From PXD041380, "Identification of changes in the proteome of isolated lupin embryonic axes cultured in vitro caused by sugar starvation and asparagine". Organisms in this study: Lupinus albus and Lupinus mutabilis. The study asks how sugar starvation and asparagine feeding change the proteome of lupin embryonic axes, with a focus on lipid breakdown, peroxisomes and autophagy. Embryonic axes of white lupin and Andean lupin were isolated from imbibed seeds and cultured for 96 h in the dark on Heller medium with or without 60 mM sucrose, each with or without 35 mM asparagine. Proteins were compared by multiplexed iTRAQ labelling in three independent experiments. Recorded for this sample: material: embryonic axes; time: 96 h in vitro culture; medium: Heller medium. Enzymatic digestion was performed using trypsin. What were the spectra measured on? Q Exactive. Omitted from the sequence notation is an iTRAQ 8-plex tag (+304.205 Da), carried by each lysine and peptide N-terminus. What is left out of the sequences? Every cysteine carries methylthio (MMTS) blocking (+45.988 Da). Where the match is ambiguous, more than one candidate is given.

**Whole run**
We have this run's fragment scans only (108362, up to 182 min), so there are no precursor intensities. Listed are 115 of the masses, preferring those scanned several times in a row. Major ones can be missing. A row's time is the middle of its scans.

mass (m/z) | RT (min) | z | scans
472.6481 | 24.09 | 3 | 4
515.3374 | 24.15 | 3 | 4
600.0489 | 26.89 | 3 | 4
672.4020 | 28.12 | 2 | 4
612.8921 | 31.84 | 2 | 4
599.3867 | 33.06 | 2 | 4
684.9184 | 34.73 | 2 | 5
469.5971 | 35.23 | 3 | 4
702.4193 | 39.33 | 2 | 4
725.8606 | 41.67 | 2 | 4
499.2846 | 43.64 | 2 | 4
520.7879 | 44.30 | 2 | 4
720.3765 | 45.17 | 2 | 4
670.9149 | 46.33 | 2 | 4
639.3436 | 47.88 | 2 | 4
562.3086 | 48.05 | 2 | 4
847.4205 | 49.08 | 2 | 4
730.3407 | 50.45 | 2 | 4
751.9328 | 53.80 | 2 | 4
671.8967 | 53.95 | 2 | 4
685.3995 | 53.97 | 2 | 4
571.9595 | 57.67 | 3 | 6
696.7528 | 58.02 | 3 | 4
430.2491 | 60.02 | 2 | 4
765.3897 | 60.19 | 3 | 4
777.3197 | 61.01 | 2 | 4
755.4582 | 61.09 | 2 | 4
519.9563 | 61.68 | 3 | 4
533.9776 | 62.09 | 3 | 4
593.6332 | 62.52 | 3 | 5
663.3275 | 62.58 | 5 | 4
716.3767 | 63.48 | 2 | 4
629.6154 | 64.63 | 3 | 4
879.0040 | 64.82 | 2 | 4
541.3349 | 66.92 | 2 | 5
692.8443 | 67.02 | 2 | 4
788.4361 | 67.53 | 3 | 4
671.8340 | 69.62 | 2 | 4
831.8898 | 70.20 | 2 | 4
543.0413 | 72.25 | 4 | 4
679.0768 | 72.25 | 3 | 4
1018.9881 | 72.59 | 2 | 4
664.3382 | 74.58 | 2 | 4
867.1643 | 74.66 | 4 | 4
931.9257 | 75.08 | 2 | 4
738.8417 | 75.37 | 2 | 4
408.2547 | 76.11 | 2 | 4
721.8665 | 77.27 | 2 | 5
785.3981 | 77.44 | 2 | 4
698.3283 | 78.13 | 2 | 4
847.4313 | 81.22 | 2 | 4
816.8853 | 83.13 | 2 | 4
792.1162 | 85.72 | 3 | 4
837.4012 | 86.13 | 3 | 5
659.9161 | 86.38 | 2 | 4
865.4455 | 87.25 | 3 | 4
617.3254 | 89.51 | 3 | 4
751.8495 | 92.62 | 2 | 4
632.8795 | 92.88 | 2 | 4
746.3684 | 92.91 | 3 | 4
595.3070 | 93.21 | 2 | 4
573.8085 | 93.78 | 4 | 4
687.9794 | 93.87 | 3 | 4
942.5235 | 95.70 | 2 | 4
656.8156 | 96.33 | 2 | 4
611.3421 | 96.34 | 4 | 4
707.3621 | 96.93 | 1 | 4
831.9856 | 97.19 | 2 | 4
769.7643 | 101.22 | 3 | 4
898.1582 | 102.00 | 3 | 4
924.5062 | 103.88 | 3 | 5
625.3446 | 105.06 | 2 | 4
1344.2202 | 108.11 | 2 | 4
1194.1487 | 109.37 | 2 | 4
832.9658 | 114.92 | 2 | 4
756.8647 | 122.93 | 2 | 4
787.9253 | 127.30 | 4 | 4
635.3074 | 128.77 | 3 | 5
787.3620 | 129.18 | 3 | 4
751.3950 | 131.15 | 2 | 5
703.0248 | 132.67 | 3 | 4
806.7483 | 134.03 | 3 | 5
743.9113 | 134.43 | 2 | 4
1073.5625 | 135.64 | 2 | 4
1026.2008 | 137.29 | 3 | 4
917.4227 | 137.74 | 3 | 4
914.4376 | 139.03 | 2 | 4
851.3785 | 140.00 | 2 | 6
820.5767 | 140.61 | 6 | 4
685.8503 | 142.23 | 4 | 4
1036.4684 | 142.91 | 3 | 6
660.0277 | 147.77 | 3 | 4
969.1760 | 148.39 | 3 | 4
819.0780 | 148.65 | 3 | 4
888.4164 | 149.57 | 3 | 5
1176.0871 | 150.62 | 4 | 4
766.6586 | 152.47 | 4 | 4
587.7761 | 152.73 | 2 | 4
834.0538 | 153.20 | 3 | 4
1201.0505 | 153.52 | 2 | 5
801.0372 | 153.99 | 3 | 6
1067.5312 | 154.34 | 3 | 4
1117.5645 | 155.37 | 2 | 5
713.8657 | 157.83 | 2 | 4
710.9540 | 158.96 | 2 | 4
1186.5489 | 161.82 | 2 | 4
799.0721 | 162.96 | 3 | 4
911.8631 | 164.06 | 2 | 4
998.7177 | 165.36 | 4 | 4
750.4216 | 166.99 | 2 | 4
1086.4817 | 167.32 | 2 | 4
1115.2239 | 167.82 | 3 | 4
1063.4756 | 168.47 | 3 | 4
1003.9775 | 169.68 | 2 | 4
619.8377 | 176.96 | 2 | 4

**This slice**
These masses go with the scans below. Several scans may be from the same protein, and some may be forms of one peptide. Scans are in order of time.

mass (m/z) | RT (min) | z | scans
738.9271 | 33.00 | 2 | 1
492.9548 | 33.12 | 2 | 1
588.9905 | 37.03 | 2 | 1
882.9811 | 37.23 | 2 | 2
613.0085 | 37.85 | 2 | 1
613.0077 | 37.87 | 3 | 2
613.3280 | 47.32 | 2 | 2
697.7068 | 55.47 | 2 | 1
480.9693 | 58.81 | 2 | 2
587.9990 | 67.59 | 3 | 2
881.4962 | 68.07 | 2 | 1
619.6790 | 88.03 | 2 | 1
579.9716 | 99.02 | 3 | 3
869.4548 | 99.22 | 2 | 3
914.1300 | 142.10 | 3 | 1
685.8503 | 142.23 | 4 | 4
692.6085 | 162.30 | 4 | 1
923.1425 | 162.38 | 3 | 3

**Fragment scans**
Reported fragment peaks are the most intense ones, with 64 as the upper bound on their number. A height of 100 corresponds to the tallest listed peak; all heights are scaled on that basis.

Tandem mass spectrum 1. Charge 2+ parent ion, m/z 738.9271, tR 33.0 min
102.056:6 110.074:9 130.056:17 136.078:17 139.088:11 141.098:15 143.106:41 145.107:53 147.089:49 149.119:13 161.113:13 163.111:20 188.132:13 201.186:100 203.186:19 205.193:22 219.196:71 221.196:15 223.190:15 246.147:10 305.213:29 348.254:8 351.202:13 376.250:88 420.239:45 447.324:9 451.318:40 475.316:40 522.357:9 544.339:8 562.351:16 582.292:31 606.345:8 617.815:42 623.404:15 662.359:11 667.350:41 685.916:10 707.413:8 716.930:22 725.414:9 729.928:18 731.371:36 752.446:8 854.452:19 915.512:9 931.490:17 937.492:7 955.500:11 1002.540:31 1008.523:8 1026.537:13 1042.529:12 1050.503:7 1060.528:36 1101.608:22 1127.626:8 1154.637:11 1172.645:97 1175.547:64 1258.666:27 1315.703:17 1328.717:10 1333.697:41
Top hit: AVSYETAK, 99%
Protein: Putative small GTPase superfamily, P-loop containing nucleoside triphosphate hydrolase (Lalb_Chr01g0021601, A0A6A4RBB7, Lupinus albus)
Explained peaks: 102.056 is E immonium, 136.078 is Y immonium, 305.213 is cleaved tag, 348.254 is a1, 376.250 is b1, 447.324 is a2, 451.318 is y1, 475.316 is b2, 522.357 is y2, 544.339 is b3-H2O, 562.351 is b3, 623.404 is y3, 725.414 is b4, 729.928 is precursor-H2O++, 752.446 is y4, 854.452 is b5, 915.512 is y5, 937.492 is b6-H2O, 955.500 is b6, 1002.540 is y6, 1008.523 is b7-H2O, 1026.537 is b7, 1101.608 is y7

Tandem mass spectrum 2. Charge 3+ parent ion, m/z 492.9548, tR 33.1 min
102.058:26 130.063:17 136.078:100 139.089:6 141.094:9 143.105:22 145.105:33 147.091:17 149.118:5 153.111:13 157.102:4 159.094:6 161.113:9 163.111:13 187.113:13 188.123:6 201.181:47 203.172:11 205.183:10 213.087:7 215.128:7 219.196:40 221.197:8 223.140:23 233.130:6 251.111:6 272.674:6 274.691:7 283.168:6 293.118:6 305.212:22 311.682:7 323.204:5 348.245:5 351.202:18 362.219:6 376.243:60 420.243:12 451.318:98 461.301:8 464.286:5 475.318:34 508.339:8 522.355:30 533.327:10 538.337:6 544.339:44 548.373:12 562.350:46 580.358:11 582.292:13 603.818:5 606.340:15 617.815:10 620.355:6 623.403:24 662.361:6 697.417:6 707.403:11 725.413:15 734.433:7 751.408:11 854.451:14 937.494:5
Same neutral mass as scan 1, at another charge and at about the same time. Recurring here: scan 1's b2, b3, b4, b5, y1, y2 and y3.
Top hit: AVSYETAK, 99%
Protein: Putative small GTPase superfamily, P-loop containing nucleoside triphosphate hydrolase (Lalb_Chr01g0021601, A0A6A4RBB7, Lupinus albus)
Explained peaks: 136.078 is Y immonium, 305.212 is cleaved tag, 451.318 is y1, 475.318 is b2, 522.355 is y2, 544.339 is b3-H2O, 562.350 is b3, 623.403 is y3, 697.417 is a4, 707.403 is b4-H2O, 725.413 is b4, 734.433 is y4-H2O, 854.451 is b5, 937.494 is b6-H2O

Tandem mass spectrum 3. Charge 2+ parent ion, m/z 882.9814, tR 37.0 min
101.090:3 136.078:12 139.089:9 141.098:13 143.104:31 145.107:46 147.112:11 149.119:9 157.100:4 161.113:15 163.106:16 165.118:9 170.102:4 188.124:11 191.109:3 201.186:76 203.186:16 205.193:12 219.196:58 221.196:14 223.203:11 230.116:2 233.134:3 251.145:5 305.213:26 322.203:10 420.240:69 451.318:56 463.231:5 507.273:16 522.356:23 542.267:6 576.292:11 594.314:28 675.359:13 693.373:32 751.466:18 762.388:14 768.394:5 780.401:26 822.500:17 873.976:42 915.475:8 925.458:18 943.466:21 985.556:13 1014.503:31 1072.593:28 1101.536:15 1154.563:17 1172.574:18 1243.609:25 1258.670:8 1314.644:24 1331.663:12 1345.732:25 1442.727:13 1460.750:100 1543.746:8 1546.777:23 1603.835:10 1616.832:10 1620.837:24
Top hit: DSSVSYASAAAK, 99%
Protein: Putative MEMO1 family protein (Lalb_Chr23g0268401, A0A6A5LZ57, Lupinus albus)
Explained peaks: 136.078 is Y immonium, 230.116 is internal ASA, 305.213 is cleaved tag, 420.240 is b1, 451.318 is y1, 507.273 is b2, 522.356 is y2, 576.292 is b3-H2O, 675.359 is b4-H2O, 693.373 is b4, 751.466 is y5, 762.388 is b5-H2O, 780.401 is b5, 822.500 is y6, 873.976 is precursor-H2O++, 915.475 is a6, 925.458 is b6-H2O, 943.466 is b6, 985.556 is y7, 1014.503 is b7, 1072.593 is y8, 1101.536 is b8, 1154.563 is b9-H2O, 1172.574 is b9, 1243.609 is b10, 1314.644 is b11, 1345.732 is y11

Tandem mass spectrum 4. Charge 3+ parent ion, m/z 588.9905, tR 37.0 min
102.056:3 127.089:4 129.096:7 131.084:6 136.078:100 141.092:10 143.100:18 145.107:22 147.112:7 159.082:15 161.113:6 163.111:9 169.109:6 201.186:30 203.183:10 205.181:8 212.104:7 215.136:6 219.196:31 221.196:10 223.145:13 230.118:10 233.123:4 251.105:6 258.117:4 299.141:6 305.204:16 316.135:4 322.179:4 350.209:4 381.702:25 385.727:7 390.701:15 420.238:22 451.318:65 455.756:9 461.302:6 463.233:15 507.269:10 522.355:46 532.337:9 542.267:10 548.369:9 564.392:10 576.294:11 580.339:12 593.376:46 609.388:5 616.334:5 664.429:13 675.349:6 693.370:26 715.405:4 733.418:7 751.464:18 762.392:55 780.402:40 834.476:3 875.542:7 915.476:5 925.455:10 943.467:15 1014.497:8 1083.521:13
The same neutral mass as scan 3, in a different charge state and at about the same time. Recurring here: scan 3's b2, b4, b5, b6, b7, y1, y2 and y5.
Top hit: DSSVSYASAAAK, 99%
Protein: Putative MEMO1 family protein (Lalb_Chr23g0268401, A0A6A5LZ57, Lupinus albus)
Explained peaks: 251.105 is internal SY, 420.238 is b1, 451.318 is y1, 507.269 is b2, 522.355 is y2, 576.294 is b3-H2O, 664.429 is y4, 693.370 is b4, 751.464 is y5, 762.392 is b5-H2O, 780.402 is b5, 915.476 is a6, 925.455 is b6-H2O, 943.467 is b6, 1014.497 is b7, 1083.521 is b8-H2O

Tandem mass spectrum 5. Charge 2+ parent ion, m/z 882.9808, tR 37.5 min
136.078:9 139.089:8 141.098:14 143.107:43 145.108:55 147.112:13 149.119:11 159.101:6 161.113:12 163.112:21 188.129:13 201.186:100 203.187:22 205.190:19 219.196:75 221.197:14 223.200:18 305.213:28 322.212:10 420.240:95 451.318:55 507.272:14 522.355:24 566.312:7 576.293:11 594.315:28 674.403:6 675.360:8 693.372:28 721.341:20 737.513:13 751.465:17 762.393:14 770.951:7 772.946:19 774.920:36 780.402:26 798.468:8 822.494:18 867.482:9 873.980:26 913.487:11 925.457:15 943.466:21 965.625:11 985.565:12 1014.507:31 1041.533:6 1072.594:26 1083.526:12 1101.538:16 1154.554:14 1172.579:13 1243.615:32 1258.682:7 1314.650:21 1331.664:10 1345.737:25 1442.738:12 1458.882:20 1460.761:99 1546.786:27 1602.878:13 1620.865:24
The same precursor as scan 3. Recurring here: scan 3's b11, y1, y2, y5, y6, y7, y8 and y11.
Top hit: DSSVSYASAAAK, 99%
Protein: Putative MEMO1 family protein (Lalb_Chr23g0268401, A0A6A5LZ57, Lupinus albus)
Explained peaks: 136.078 is Y immonium, 305.213 is cleaved tag, 420.240 is b1, 451.318 is y1, 507.272 is b2, 522.355 is y2, 566.312 is a3, 576.293 is b3-H2O, 675.360 is b4-H2O, 693.372 is b4, 751.465 is y5, 762.393 is b5-H2O, 780.402 is b5, 822.494 is y6, 873.980 is precursor-H2O++, 925.457 is b6-H2O, 943.466 is b6, 985.565 is y7, 1014.507 is b7, 1072.594 is y8, 1083.526 is b8-H2O, 1101.538 is b8, 1154.554 is b9-H2O, 1172.579 is b9, 1243.615 is b10, 1258.682 is y10, 1314.650 is b11, 1345.737 is y11

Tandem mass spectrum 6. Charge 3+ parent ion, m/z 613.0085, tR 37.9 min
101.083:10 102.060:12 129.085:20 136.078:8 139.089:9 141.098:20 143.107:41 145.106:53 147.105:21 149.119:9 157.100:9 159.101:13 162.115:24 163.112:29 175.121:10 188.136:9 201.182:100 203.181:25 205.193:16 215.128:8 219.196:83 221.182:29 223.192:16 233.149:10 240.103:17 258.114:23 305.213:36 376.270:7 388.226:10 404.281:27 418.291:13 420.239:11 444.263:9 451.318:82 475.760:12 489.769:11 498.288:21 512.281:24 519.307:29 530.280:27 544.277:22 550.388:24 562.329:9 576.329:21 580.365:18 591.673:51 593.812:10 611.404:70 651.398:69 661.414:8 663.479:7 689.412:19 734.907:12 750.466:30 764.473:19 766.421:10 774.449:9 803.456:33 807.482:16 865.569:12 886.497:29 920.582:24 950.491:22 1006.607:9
Top hit: VN[+0.9840]GINM[+15.9949]HVAEK, 99%
Protein: soluble epoxide hydrolase (Lalb_Chr04g0260591, A0A6A4QMU8, Lupinus albus)
Explained peaks: 305.213 is cleaved tag, 404.281 is b1, 444.263 is y5++, 451.318 is y1, 519.307 is b2, 544.277 is b7++, 576.329 is b3, 580.365 is y2, 591.673 is precursor-CH4SO+++, 593.812 is b8++, 651.398 is y3, 661.414 is a4, 689.412 is b4, 750.466 is y4, 803.456 is b5, 886.497 is b6-CH4SO, 950.491 is b6

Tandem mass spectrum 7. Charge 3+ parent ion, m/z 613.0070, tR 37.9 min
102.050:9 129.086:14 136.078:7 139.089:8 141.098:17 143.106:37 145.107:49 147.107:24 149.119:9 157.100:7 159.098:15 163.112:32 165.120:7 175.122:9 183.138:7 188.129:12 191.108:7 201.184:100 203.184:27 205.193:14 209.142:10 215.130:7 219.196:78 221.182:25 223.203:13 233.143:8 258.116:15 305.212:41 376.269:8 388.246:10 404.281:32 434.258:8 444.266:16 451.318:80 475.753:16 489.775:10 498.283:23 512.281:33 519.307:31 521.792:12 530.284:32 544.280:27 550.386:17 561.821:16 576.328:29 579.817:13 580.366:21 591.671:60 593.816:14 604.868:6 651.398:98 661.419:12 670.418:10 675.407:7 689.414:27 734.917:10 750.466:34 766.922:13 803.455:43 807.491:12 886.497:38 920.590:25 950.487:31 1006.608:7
The same precursor as scan 6 and at about the same time. Recurring here: scan 6's b6, b7++, b8++, y1, y2, y3, y4 and y5++.
Top hit: VN[+0.9840]GINM[+15.9949]HVAEK, 99%
Protein: soluble epoxide hydrolase (Lalb_Chr04g0260591, A0A6A4QMU8, Lupinus albus)
Explained peaks: 305.212 is cleaved tag, 404.281 is b1, 444.266 is y5++, 451.318 is y1, 519.307 is b2, 544.280 is b7++, 576.328 is b3, 580.366 is y2, 593.816 is b8++, 651.398 is y3, 661.419 is a4, 689.414 is b4, 750.466 is y4, 803.455 is b5, 886.497 is b6-CH4SO, 950.487 is b6

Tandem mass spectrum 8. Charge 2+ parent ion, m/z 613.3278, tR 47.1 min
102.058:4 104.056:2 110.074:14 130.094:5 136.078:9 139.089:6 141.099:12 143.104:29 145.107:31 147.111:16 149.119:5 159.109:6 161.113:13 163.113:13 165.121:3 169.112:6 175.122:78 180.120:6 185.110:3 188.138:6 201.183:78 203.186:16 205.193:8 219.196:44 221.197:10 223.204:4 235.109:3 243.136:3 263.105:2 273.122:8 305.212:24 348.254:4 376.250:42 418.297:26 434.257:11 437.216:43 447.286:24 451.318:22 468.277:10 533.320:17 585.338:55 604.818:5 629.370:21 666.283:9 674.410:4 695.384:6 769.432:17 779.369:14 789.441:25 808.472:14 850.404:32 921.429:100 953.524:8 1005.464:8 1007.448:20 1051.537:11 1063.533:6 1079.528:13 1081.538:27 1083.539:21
Top hit: AALNDFDR, 99%
Protein: Putative ribosomal protein L14e (Lalb_Chr21g0312121, A0A6A4NT32, Lupinus albus)
Explained peaks: 175.122 is y1, 273.122 is y2-NH3, 305.212 is cleaved tag, 348.254 is a1, 376.250 is b1, 437.216 is y3, 447.286 is b2, 604.818 is precursor-NH3++, 666.283 is y5, 674.410 is b4, 779.369 is y6, 789.441 is b5, 850.404 is y7, 1051.537 is b7

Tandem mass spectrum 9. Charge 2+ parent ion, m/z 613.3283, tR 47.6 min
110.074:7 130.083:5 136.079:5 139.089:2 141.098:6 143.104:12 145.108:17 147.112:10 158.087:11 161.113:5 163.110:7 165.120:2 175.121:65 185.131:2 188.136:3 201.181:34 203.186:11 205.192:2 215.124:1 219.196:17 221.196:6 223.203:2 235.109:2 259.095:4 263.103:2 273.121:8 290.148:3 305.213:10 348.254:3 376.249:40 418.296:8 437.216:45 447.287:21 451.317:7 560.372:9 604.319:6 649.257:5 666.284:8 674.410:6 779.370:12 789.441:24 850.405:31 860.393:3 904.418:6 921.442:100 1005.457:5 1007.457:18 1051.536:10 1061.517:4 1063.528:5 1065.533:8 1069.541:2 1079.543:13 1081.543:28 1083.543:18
Same precursor as scan 8. The peaks in common include scan 8's b4, b5, b7, y1, y3, y5, y6 and y7.
Top hit: AALNDFDR, 99%
Protein: Putative ribosomal protein L14e (Lalb_Chr21g0312121, A0A6A4NT32, Lupinus albus)
Explained peaks: 175.121 is y1, 235.109 is internal DF-CO, 263.103 is internal DF, 273.121 is y2-NH3, 290.148 is y2, 305.213 is cleaved tag, 348.254 is a1, 376.249 is b1, 437.216 is y3, 447.287 is b2, 560.372 is b3, 604.319 is precursor-H2O++, 649.257 is y5-NH3, 666.284 is y5, 674.410 is b4, 779.370 is y6, 789.441 is b5, 850.405 is y7, 1051.536 is b7

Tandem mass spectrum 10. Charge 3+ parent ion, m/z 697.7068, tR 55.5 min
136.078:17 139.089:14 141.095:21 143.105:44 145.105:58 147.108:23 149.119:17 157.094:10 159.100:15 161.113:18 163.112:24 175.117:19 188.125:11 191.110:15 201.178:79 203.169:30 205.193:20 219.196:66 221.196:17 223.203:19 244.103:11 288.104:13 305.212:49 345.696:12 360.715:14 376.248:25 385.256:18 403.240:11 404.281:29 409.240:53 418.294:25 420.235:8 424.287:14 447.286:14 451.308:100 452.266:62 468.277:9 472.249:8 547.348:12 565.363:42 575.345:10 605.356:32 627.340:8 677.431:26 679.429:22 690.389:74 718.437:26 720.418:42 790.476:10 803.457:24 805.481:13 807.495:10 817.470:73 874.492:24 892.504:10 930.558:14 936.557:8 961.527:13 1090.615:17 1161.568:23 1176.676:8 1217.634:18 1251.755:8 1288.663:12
Top hit: AAQDIAN[+0.9840]GDLPPTHPIR, 90%
Protein: a variant or close relative of Putative 14-3-3 protein (Lalb_Chr10g0102501, A0A6A4PXA4, Lupinus albus)
Explained peaks: 175.117 is y1, 305.212 is cleaved tag, 360.715 is y6++, 376.248 is b1, 385.256 is y3, 409.240 is y7++, 447.286 is b2, 547.348 is a3, 575.345 is b3, 605.356 is y5-H2O, 720.418 is y6, 803.457 is b5, 817.470 is y7, 874.492 is b6, 930.558 is y8, 1161.568 is b9, 1217.634 is y11, 1288.663 is y12

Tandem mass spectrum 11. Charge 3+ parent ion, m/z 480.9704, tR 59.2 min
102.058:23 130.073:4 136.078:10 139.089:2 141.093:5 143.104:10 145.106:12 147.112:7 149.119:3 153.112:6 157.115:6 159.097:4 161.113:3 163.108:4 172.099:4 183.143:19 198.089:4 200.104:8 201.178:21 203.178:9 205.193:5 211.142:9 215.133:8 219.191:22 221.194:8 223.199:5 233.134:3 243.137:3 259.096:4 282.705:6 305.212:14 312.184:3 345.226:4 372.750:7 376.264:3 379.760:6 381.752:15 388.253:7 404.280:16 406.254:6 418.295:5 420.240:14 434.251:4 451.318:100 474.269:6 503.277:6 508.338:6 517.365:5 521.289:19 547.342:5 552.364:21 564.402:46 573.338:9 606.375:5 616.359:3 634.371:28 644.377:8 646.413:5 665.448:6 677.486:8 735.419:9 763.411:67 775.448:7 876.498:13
Top hit: TVEEIIK with an M+1 precursor, 80%; VETEILK with an M+1 precursor, 10%
Protein: Putative nucleoporin, NSP1-like, nucleoporin NSP1/NUP62 (Lalb_Chr19g0126671, A0A6A4P0Q5, Lupinus albus), if the peptide is right
Explained peaks, assuming the first: 282.705 is y2++, 305.212 is cleaved tag, 451.318 is y1, 564.402 is y2, 606.375 is a3, 616.359 is b3-H2O, 634.371 is b3, 677.486 is y3, 735.419 is a4, 763.411 is b4, 876.498 is b5

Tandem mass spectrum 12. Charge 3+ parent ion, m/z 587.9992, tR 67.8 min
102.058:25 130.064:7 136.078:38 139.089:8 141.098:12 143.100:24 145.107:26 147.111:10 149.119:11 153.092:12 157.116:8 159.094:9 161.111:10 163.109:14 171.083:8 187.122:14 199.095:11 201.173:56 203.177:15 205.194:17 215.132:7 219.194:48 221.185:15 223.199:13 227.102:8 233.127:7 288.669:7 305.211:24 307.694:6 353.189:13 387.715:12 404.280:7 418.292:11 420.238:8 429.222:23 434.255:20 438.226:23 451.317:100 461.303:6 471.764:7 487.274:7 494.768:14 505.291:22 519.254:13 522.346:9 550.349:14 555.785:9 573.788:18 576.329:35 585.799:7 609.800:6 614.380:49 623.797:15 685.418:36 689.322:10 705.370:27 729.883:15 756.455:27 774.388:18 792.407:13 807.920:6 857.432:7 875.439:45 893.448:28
Top hit: EAAESTLAAYK, 99%
Protein: a variant or close relative of Putative 14-3-3 protein (Lalb_Chr10g0102501, A0A6A4PXA4, Lupinus albus)
Explained peaks: 305.211 is cleaved tag, 307.694 is y2++, 434.255 is b1, 451.317 is y1, 505.291 is b2, 576.329 is b3, 614.380 is y2, 685.418 is y3, 705.370 is b4, 756.455 is y4, 774.388 is b5-H2O, 792.407 is b5, 875.439 is b6-H2O, 893.448 is b6

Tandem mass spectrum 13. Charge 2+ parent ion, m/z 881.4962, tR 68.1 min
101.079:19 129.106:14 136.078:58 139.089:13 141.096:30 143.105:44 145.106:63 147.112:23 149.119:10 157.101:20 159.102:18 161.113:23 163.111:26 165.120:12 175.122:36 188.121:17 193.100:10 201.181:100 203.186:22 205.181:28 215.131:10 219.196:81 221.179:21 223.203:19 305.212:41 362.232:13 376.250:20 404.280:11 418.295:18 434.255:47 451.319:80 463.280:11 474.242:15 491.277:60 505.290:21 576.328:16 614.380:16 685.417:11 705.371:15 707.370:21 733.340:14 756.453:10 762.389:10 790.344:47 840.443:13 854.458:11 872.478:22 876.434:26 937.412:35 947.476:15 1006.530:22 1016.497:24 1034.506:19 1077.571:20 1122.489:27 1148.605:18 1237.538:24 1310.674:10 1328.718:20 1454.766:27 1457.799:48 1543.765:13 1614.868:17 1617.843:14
The same neutral mass as scan 12, at another charge and at about the same time. Shared peaks include scan 12's b1, b2, b3, b4, y1, y2, y3 and y4.
Top hit: EAAESTLAAYK, 99%
Protein: a variant or close relative of Putative 14-3-3 protein (Lalb_Chr10g0102501, A0A6A4PXA4, Lupinus albus)
Explained peaks: 305.212 is cleaved tag, 434.255 is b1, 451.319 is y1, 505.290 is b2, 576.328 is b3, 614.380 is y2, 685.417 is y3, 705.371 is b4, 756.453 is y4, 1006.530 is b7, 1077.571 is b8, 1148.605 is b9

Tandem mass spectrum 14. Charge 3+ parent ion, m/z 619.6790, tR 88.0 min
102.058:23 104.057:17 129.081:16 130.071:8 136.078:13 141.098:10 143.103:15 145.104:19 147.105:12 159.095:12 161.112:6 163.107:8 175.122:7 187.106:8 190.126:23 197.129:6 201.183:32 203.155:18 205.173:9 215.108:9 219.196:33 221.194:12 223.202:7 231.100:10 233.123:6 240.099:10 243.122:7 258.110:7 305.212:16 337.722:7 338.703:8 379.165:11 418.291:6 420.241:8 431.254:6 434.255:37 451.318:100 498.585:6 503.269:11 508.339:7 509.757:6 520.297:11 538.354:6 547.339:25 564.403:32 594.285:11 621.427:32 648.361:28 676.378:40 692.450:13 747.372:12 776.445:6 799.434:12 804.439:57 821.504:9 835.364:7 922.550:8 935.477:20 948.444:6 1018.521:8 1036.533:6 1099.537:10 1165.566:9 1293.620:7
Top hit: ELEQMTEQIK, 99%
Protein: Putative nucleoporin, NSP1-like, nucleoporin NSP1/NUP62 (Lalb_Chr19g0126671, A0A6A4P0Q5, Lupinus albus)
Explained peaks: 305.212 is cleaved tag, 434.255 is b1, 451.318 is y1, 547.339 is b2, 564.403 is y2, 676.378 is b3, 692.450 is y3, 776.445 is a4, 804.439 is b4, 821.504 is y4, 922.550 is y5, 935.477 is b5, 1018.521 is b6-H2O, 1036.533 is b6, 1165.566 is b7, 1293.620 is b8

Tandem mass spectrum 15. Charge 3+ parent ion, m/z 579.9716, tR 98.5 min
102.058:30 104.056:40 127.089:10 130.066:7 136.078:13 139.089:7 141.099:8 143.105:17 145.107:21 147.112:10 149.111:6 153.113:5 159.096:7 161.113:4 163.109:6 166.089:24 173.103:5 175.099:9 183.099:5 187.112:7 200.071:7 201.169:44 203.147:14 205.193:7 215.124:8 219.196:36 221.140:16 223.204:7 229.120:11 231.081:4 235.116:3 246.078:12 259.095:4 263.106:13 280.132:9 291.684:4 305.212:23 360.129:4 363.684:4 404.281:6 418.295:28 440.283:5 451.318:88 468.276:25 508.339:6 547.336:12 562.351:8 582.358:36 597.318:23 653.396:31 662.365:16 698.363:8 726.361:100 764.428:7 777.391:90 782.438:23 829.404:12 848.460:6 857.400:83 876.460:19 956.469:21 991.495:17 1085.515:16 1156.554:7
Top hit: YEEMVEAMK, 99%
Protein: a variant or close relative of Putative 14-3-3 protein (Lalb_Chr10g0102501, A0A6A4PXA4, Lupinus albus)
Explained peaks: 229.120 is internal VE, 291.684 is y2++, 305.212 is cleaved tag, 440.283 is a1, 451.318 is y1, 468.276 is b1, 582.358 is y2, 597.318 is b2, 653.396 is y3, 698.363 is a3, 726.361 is b3, 764.428 is y4-H2O, 782.438 is y4, 829.404 is a4, 857.400 is b4, 956.469 is b5, 1085.515 is b6, 1156.554 is b7

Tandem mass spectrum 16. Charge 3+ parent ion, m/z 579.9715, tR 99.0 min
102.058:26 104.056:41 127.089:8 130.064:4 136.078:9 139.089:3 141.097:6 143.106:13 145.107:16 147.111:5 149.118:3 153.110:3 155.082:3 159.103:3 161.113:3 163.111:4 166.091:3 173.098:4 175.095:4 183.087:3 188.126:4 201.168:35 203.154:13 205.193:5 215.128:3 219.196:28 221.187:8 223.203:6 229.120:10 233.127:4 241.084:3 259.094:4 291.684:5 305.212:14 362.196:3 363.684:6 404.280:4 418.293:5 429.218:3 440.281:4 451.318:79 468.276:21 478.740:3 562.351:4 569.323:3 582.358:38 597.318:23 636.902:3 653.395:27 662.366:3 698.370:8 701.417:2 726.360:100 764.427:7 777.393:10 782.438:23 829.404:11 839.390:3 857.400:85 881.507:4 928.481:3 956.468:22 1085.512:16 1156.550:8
Same precursor as scan 15. Recurring here: that scan's b5, b6, b7, y1, y2, y2++, y3 and y4.
Top hit: YEEMVEAMK, 99%
Protein: a variant or close relative of Putative 14-3-3 protein (Lalb_Chr10g0102501, A0A6A4PXA4, Lupinus albus)
Explained peaks: 136.078 is Y immonium, 229.120 is internal VE, 241.084 is internal EE-H2O, 259.094 is internal EE, 291.684 is y2++, 305.212 is cleaved tag, 440.281 is a1, 451.318 is y1, 468.276 is b1, 569.323 is a2, 582.358 is y2, 597.318 is b2, 653.395 is y3, 698.370 is a3, 726.360 is b3, 764.427 is y4-H2O, 782.438 is y4, 829.404 is a4, 839.390 is b4-H2O, 857.400 is b4, 881.507 is y5, 928.481 is a5, 956.468 is b5, 1085.512 is b6, 1156.550 is b7

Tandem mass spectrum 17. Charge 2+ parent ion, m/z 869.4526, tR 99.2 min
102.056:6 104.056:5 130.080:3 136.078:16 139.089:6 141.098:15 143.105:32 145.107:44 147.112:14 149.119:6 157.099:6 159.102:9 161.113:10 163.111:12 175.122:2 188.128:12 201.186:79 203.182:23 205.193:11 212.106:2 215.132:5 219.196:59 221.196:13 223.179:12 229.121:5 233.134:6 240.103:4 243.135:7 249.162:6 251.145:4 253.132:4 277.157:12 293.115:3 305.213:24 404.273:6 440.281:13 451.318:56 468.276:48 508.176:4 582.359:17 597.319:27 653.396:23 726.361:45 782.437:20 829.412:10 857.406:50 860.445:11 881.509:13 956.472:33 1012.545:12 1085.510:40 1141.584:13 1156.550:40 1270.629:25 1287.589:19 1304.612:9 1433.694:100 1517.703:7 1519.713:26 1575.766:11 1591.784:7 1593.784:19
The same neutral mass as scan 16, in a different charge state and at about the same time. Shared peaks include that scan's b5, b6, b7, y1, y2, y3, y4 and y5.
Top hit: YEEMVEAMK, 99%
Protein: a variant or close relative of Putative 14-3-3 protein (Lalb_Chr10g0102501, A0A6A4PXA4, Lupinus albus)
Explained peaks: 102.056 is E immonium, 136.078 is Y immonium, 305.213 is cleaved tag, 440.281 is a1, 451.318 is y1, 468.276 is b1, 582.359 is y2, 597.319 is b2, 653.396 is y3, 726.361 is b3, 782.437 is y4, 829.412 is a4, 857.406 is b4, 860.445 is precursor-H2O++, 881.509 is y5, 956.472 is b5, 1012.545 is y6, 1085.510 is b6, 1141.584 is y7, 1156.550 is b7, 1270.629 is y8, 1287.589 is b8

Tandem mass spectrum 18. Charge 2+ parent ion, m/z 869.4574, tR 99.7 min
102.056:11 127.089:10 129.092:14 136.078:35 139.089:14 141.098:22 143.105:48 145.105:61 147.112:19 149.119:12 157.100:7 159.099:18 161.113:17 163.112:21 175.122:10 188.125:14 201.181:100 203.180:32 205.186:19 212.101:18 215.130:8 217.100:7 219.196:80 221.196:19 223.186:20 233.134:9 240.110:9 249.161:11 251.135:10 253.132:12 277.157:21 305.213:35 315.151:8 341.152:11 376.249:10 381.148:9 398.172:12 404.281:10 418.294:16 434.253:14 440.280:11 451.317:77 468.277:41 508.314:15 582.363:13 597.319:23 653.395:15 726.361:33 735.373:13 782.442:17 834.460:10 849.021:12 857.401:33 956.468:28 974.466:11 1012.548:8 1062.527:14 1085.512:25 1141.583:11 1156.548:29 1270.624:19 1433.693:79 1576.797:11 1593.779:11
Same neutral mass as scan 15, in a different charge state. The peaks in common include scan 15's b4, b5, b6, b7, y1, y2, y3 and y4.
Top hit: YEEMVEAMK, 99%
Protein: a variant or close relative of Putative 14-3-3 protein (Lalb_Chr10g0102501, A0A6A4PXA4, Lupinus albus)
Explained peaks: 102.056 is E immonium, 136.078 is Y immonium, 305.213 is cleaved tag, 440.280 is a1, 451.317 is y1, 468.277 is b1, 582.363 is y2, 597.319 is b2, 653.395 is y3, 726.361 is b3, 782.442 is y4, 857.401 is b4, 956.468 is b5, 1012.548 is y6, 1085.512 is b6, 1141.583 is y7, 1156.548 is b7, 1270.624 is y8

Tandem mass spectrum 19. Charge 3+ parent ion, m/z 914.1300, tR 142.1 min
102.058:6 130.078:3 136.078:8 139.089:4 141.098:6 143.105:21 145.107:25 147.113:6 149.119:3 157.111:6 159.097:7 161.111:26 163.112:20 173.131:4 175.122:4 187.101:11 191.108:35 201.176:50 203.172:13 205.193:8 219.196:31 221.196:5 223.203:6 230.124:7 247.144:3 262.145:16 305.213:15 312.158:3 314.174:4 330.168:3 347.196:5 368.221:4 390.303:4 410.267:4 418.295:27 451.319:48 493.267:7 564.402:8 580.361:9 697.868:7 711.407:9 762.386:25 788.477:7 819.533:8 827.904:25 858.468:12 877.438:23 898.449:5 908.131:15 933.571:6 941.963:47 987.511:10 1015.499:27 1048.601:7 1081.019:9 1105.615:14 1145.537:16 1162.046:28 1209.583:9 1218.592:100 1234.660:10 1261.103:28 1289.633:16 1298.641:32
Top hit: LAEQAERYEEMVEFMEK, 99%
Protein: a variant or close relative of Putative 14-3-3 protein (Lalb_Chr10g0102501, A0A6A4PXA4, Lupinus albus)
Explained peaks: 136.078 is Y immonium, 305.213 is cleaved tag, 347.196 is y3-H2O++, 390.303 is a1, 418.295 is b1, 451.319 is y1, 580.361 is y2, 697.868 is b9++, 711.407 is y3, 762.386 is b10++, 827.904 is b11++, 858.468 is y4, 877.438 is b12++, 908.131 is precursor-H2O+++, 941.963 is b13++, 987.511 is y5, 1015.499 is b14++, 1081.019 is b15++, 1145.537 is b16++, 1162.046 is y16++

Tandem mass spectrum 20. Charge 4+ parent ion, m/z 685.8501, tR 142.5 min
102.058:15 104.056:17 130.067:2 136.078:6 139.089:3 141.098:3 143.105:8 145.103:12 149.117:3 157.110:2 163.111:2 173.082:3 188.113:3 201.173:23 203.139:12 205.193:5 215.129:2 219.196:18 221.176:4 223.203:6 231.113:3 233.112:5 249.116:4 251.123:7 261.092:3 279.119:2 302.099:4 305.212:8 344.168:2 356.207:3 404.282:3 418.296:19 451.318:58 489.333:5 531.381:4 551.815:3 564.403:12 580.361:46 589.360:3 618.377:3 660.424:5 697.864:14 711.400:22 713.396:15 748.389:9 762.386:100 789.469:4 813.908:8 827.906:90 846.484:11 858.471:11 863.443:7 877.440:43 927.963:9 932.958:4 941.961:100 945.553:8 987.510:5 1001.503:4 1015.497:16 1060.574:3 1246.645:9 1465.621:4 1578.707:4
The same neutral mass as scan 19, in a different charge state and at about the same time. Shared peaks include that scan's b12++, b13++, b14++, y1, y2, y3, y4 and y5.
Top hit: LAEQAERYEEMVEFMEK, 99%
Protein: a variant or close relative of Putative 14-3-3 protein (Lalb_Chr10g0102501, A0A6A4PXA4, Lupinus albus)
Explained peaks: 136.078 is Y immonium, 261.092 is internal EM, 305.212 is cleaved tag, 356.207 is y3++, 418.296 is b1, 451.318 is y1, 489.333 is b2, 551.815 is b7++, 580.361 is y2, 618.377 is b3, 697.864 is b9++, 711.400 is y3, 762.386 is b10++, 827.906 is b11++, 858.471 is y4, 877.440 is b12++, 932.958 is b13-H2O++, 941.961 is b13++, 987.510 is y5, 1015.497 is b14++

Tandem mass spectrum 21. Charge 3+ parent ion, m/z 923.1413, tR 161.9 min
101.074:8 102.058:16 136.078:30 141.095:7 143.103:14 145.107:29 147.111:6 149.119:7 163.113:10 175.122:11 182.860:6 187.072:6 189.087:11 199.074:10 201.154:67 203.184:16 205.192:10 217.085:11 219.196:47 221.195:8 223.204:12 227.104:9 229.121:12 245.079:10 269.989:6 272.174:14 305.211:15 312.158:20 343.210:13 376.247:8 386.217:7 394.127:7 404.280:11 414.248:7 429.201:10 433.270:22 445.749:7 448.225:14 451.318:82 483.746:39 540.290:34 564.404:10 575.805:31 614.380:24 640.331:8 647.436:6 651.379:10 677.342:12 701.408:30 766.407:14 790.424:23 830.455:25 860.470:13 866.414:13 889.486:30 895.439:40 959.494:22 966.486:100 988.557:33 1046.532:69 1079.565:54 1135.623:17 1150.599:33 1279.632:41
Top hit: QAFDEAIAELDTLSEESYK, 99%
Protein: a variant or close relative of Putative 14-3-3 protein (Lalb_Chr10g0102501, A0A6A4PXA4, Lupinus albus)
Explained peaks: 136.078 is Y immonium, 305.211 is cleaved tag, 433.270 is b1, 451.318 is y1, 614.380 is y2, 651.379 is b3, 701.408 is y3, 766.407 is b4, 830.455 is y4, 895.439 is b5, 959.494 is y5, 966.486 is b6, 1046.532 is y6, 1079.565 is b7, 1150.599 is b8, 1279.632 is b9

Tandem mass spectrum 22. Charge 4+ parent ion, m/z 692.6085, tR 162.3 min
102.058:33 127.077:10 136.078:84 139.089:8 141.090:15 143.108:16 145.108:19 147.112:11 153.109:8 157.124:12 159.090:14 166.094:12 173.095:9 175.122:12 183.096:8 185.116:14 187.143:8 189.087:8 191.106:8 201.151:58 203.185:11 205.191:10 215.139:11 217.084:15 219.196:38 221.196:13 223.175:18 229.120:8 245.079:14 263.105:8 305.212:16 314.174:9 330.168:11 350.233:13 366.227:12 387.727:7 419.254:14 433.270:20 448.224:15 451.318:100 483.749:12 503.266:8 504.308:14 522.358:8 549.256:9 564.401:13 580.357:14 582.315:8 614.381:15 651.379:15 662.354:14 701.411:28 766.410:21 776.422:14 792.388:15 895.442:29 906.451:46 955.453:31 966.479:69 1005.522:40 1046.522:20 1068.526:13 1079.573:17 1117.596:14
The same neutral mass as scan 21, in a different charge state and at about the same time. The peaks in common include scan 21's b4, b5, b6, b7, y1, y2, y3 and y6.
Top hit: QAFDEAIAELDTLSEESYK, 99%
Protein: a variant or close relative of Putative 14-3-3 protein (Lalb_Chr10g0102501, A0A6A4PXA4, Lupinus albus)
Explained peaks: 136.078 is Y immonium, 305.212 is cleaved tag, 330.168 is internal LDT, 433.270 is b1, 451.318 is y1, 504.308 is b2, 614.381 is y2, 651.379 is b3, 701.411 is y3, 766.410 is b4, 895.442 is b5, 966.479 is b6, 1046.522 is y6, 1079.573 is b7

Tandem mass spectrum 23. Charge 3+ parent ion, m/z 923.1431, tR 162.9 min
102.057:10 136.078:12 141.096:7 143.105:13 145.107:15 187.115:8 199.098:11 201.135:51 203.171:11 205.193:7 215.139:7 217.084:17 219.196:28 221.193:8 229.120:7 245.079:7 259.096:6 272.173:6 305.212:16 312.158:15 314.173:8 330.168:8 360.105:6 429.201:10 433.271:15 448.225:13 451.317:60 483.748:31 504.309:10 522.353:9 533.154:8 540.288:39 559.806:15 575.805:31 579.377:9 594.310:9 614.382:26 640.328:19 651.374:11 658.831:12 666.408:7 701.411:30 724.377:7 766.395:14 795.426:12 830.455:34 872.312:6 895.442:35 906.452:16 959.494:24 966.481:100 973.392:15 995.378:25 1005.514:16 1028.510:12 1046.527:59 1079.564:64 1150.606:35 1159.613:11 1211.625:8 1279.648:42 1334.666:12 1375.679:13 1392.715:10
Same neutral mass as scan 22, in a different charge state. Shared peaks include that scan's b4, b5, b6, b7, y1, y2, y3 and y6.
Top hit: QAFDEAIAELDTLSEESYK, 99%
Protein: a variant or close relative of Putative 14-3-3 protein (Lalb_Chr10g0102501, A0A6A4PXA4, Lupinus albus)
Explained peaks: 136.078 is Y immonium, 215.139 is internal TL, 305.212 is cleaved tag, 330.168 is internal LDT, 433.271 is b1, 451.317 is y1, 504.309 is b2, 614.382 is y2, 651.374 is b3, 701.411 is y3, 766.395 is b4, 830.455 is y4, 895.442 is b5, 959.494 is y5, 966.481 is b6, 1028.510 is y6-H2O, 1046.527 is y6, 1079.564 is b7, 1150.606 is b8, 1159.613 is y7, 1279.648 is b9, 1375.679 is y9, 1392.715 is b10

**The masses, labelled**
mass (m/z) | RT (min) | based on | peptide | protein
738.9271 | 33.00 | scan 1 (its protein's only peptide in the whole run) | AVSYETAK | Putative small GTPase superfamily, P-loop containing nucleoside triphosphate hydrolase (A0A6A4RBB7) (rests on one peptide)
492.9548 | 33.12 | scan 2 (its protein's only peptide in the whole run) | AVSYETAK | Putative small GTPase superfamily, P-loop containing nucleoside triphosphate hydrolase (A0A6A4RBB7) (rests on one peptide)
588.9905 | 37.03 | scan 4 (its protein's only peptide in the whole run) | DSSVSYASAAAK | Putative MEMO1 family protein (A0A6A5LZ57) (rests on one peptide)
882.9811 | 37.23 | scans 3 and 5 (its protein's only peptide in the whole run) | DSSVSYASAAAK | Putative MEMO1 family protein (A0A6A5LZ57) (rests on one peptide)
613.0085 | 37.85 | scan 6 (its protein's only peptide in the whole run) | VN[+0.9840]GINM[+15.9949]HVAEK | soluble epoxide hydrolase (A0A6A4QMU8) (rests on one peptide)
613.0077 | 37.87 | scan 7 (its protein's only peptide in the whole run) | VN[+0.9840]GINM[+15.9949]HVAEK | soluble epoxide hydrolase (A0A6A4QMU8) (rests on one peptide)
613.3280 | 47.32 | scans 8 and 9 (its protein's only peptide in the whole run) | AALNDFDR | Putative ribosomal protein L14e (A0A6A4NT32) (rests on one peptide)
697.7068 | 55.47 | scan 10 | AAQDIAN[+0.9840]GDLPPTHPIR | a variant or close relative of Putative 14-3-3 protein (A0A6A4PXA4)
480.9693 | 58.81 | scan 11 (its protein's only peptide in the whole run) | TVEEIIK with an M+1 precursor (uncertain) | Putative nucleoporin, NSP1-like, nucleoporin NSP1/NUP62 (A0A6A4P0Q5), if the peptide is right (rests on one peptide)
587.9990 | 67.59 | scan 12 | EAAESTLAAYK | a variant or close relative of Putative 14-3-3 protein (A0A6A4PXA4)
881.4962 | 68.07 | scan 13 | EAAESTLAAYK | a variant or close relative of Putative 14-3-3 protein (A0A6A4PXA4)
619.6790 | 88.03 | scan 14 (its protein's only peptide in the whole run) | ELEQMTEQIK | Putative nucleoporin, NSP1-like, nucleoporin NSP1/NUP62 (A0A6A4P0Q5) (rests on one peptide)
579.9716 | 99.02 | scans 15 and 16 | YEEMVEAMK | a variant or close relative of Putative 14-3-3 protein (A0A6A4PXA4)
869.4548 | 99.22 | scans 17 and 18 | YEEMVEAMK | a variant or close relative of Putative 14-3-3 protein (A0A6A4PXA4)
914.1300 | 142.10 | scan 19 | LAEQAERYEEMVEFMEK | a variant or close relative of Putative 14-3-3 protein (A0A6A4PXA4)
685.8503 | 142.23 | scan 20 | LAEQAERYEEMVEFMEK | a variant or close relative of Putative 14-3-3 protein (A0A6A4PXA4)
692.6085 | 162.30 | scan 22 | QAFDEAIAELDTLSEESYK | a variant or close relative of Putative 14-3-3 protein (A0A6A4PXA4)
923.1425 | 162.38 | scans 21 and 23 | QAFDEAIAELDTLSEESYK | a variant or close relative of Putative 14-3-3 protein (A0A6A4PXA4)

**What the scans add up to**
- Scans 10, 12, 13, 15, 16, 17, 18, 19, 20, 21, 22 and 23: 5 peptides of Putative 14-3-3 protein (Lalb_Chr10g0102501, A0A6A4PXA4, Lupinus albus) or of its close relatives.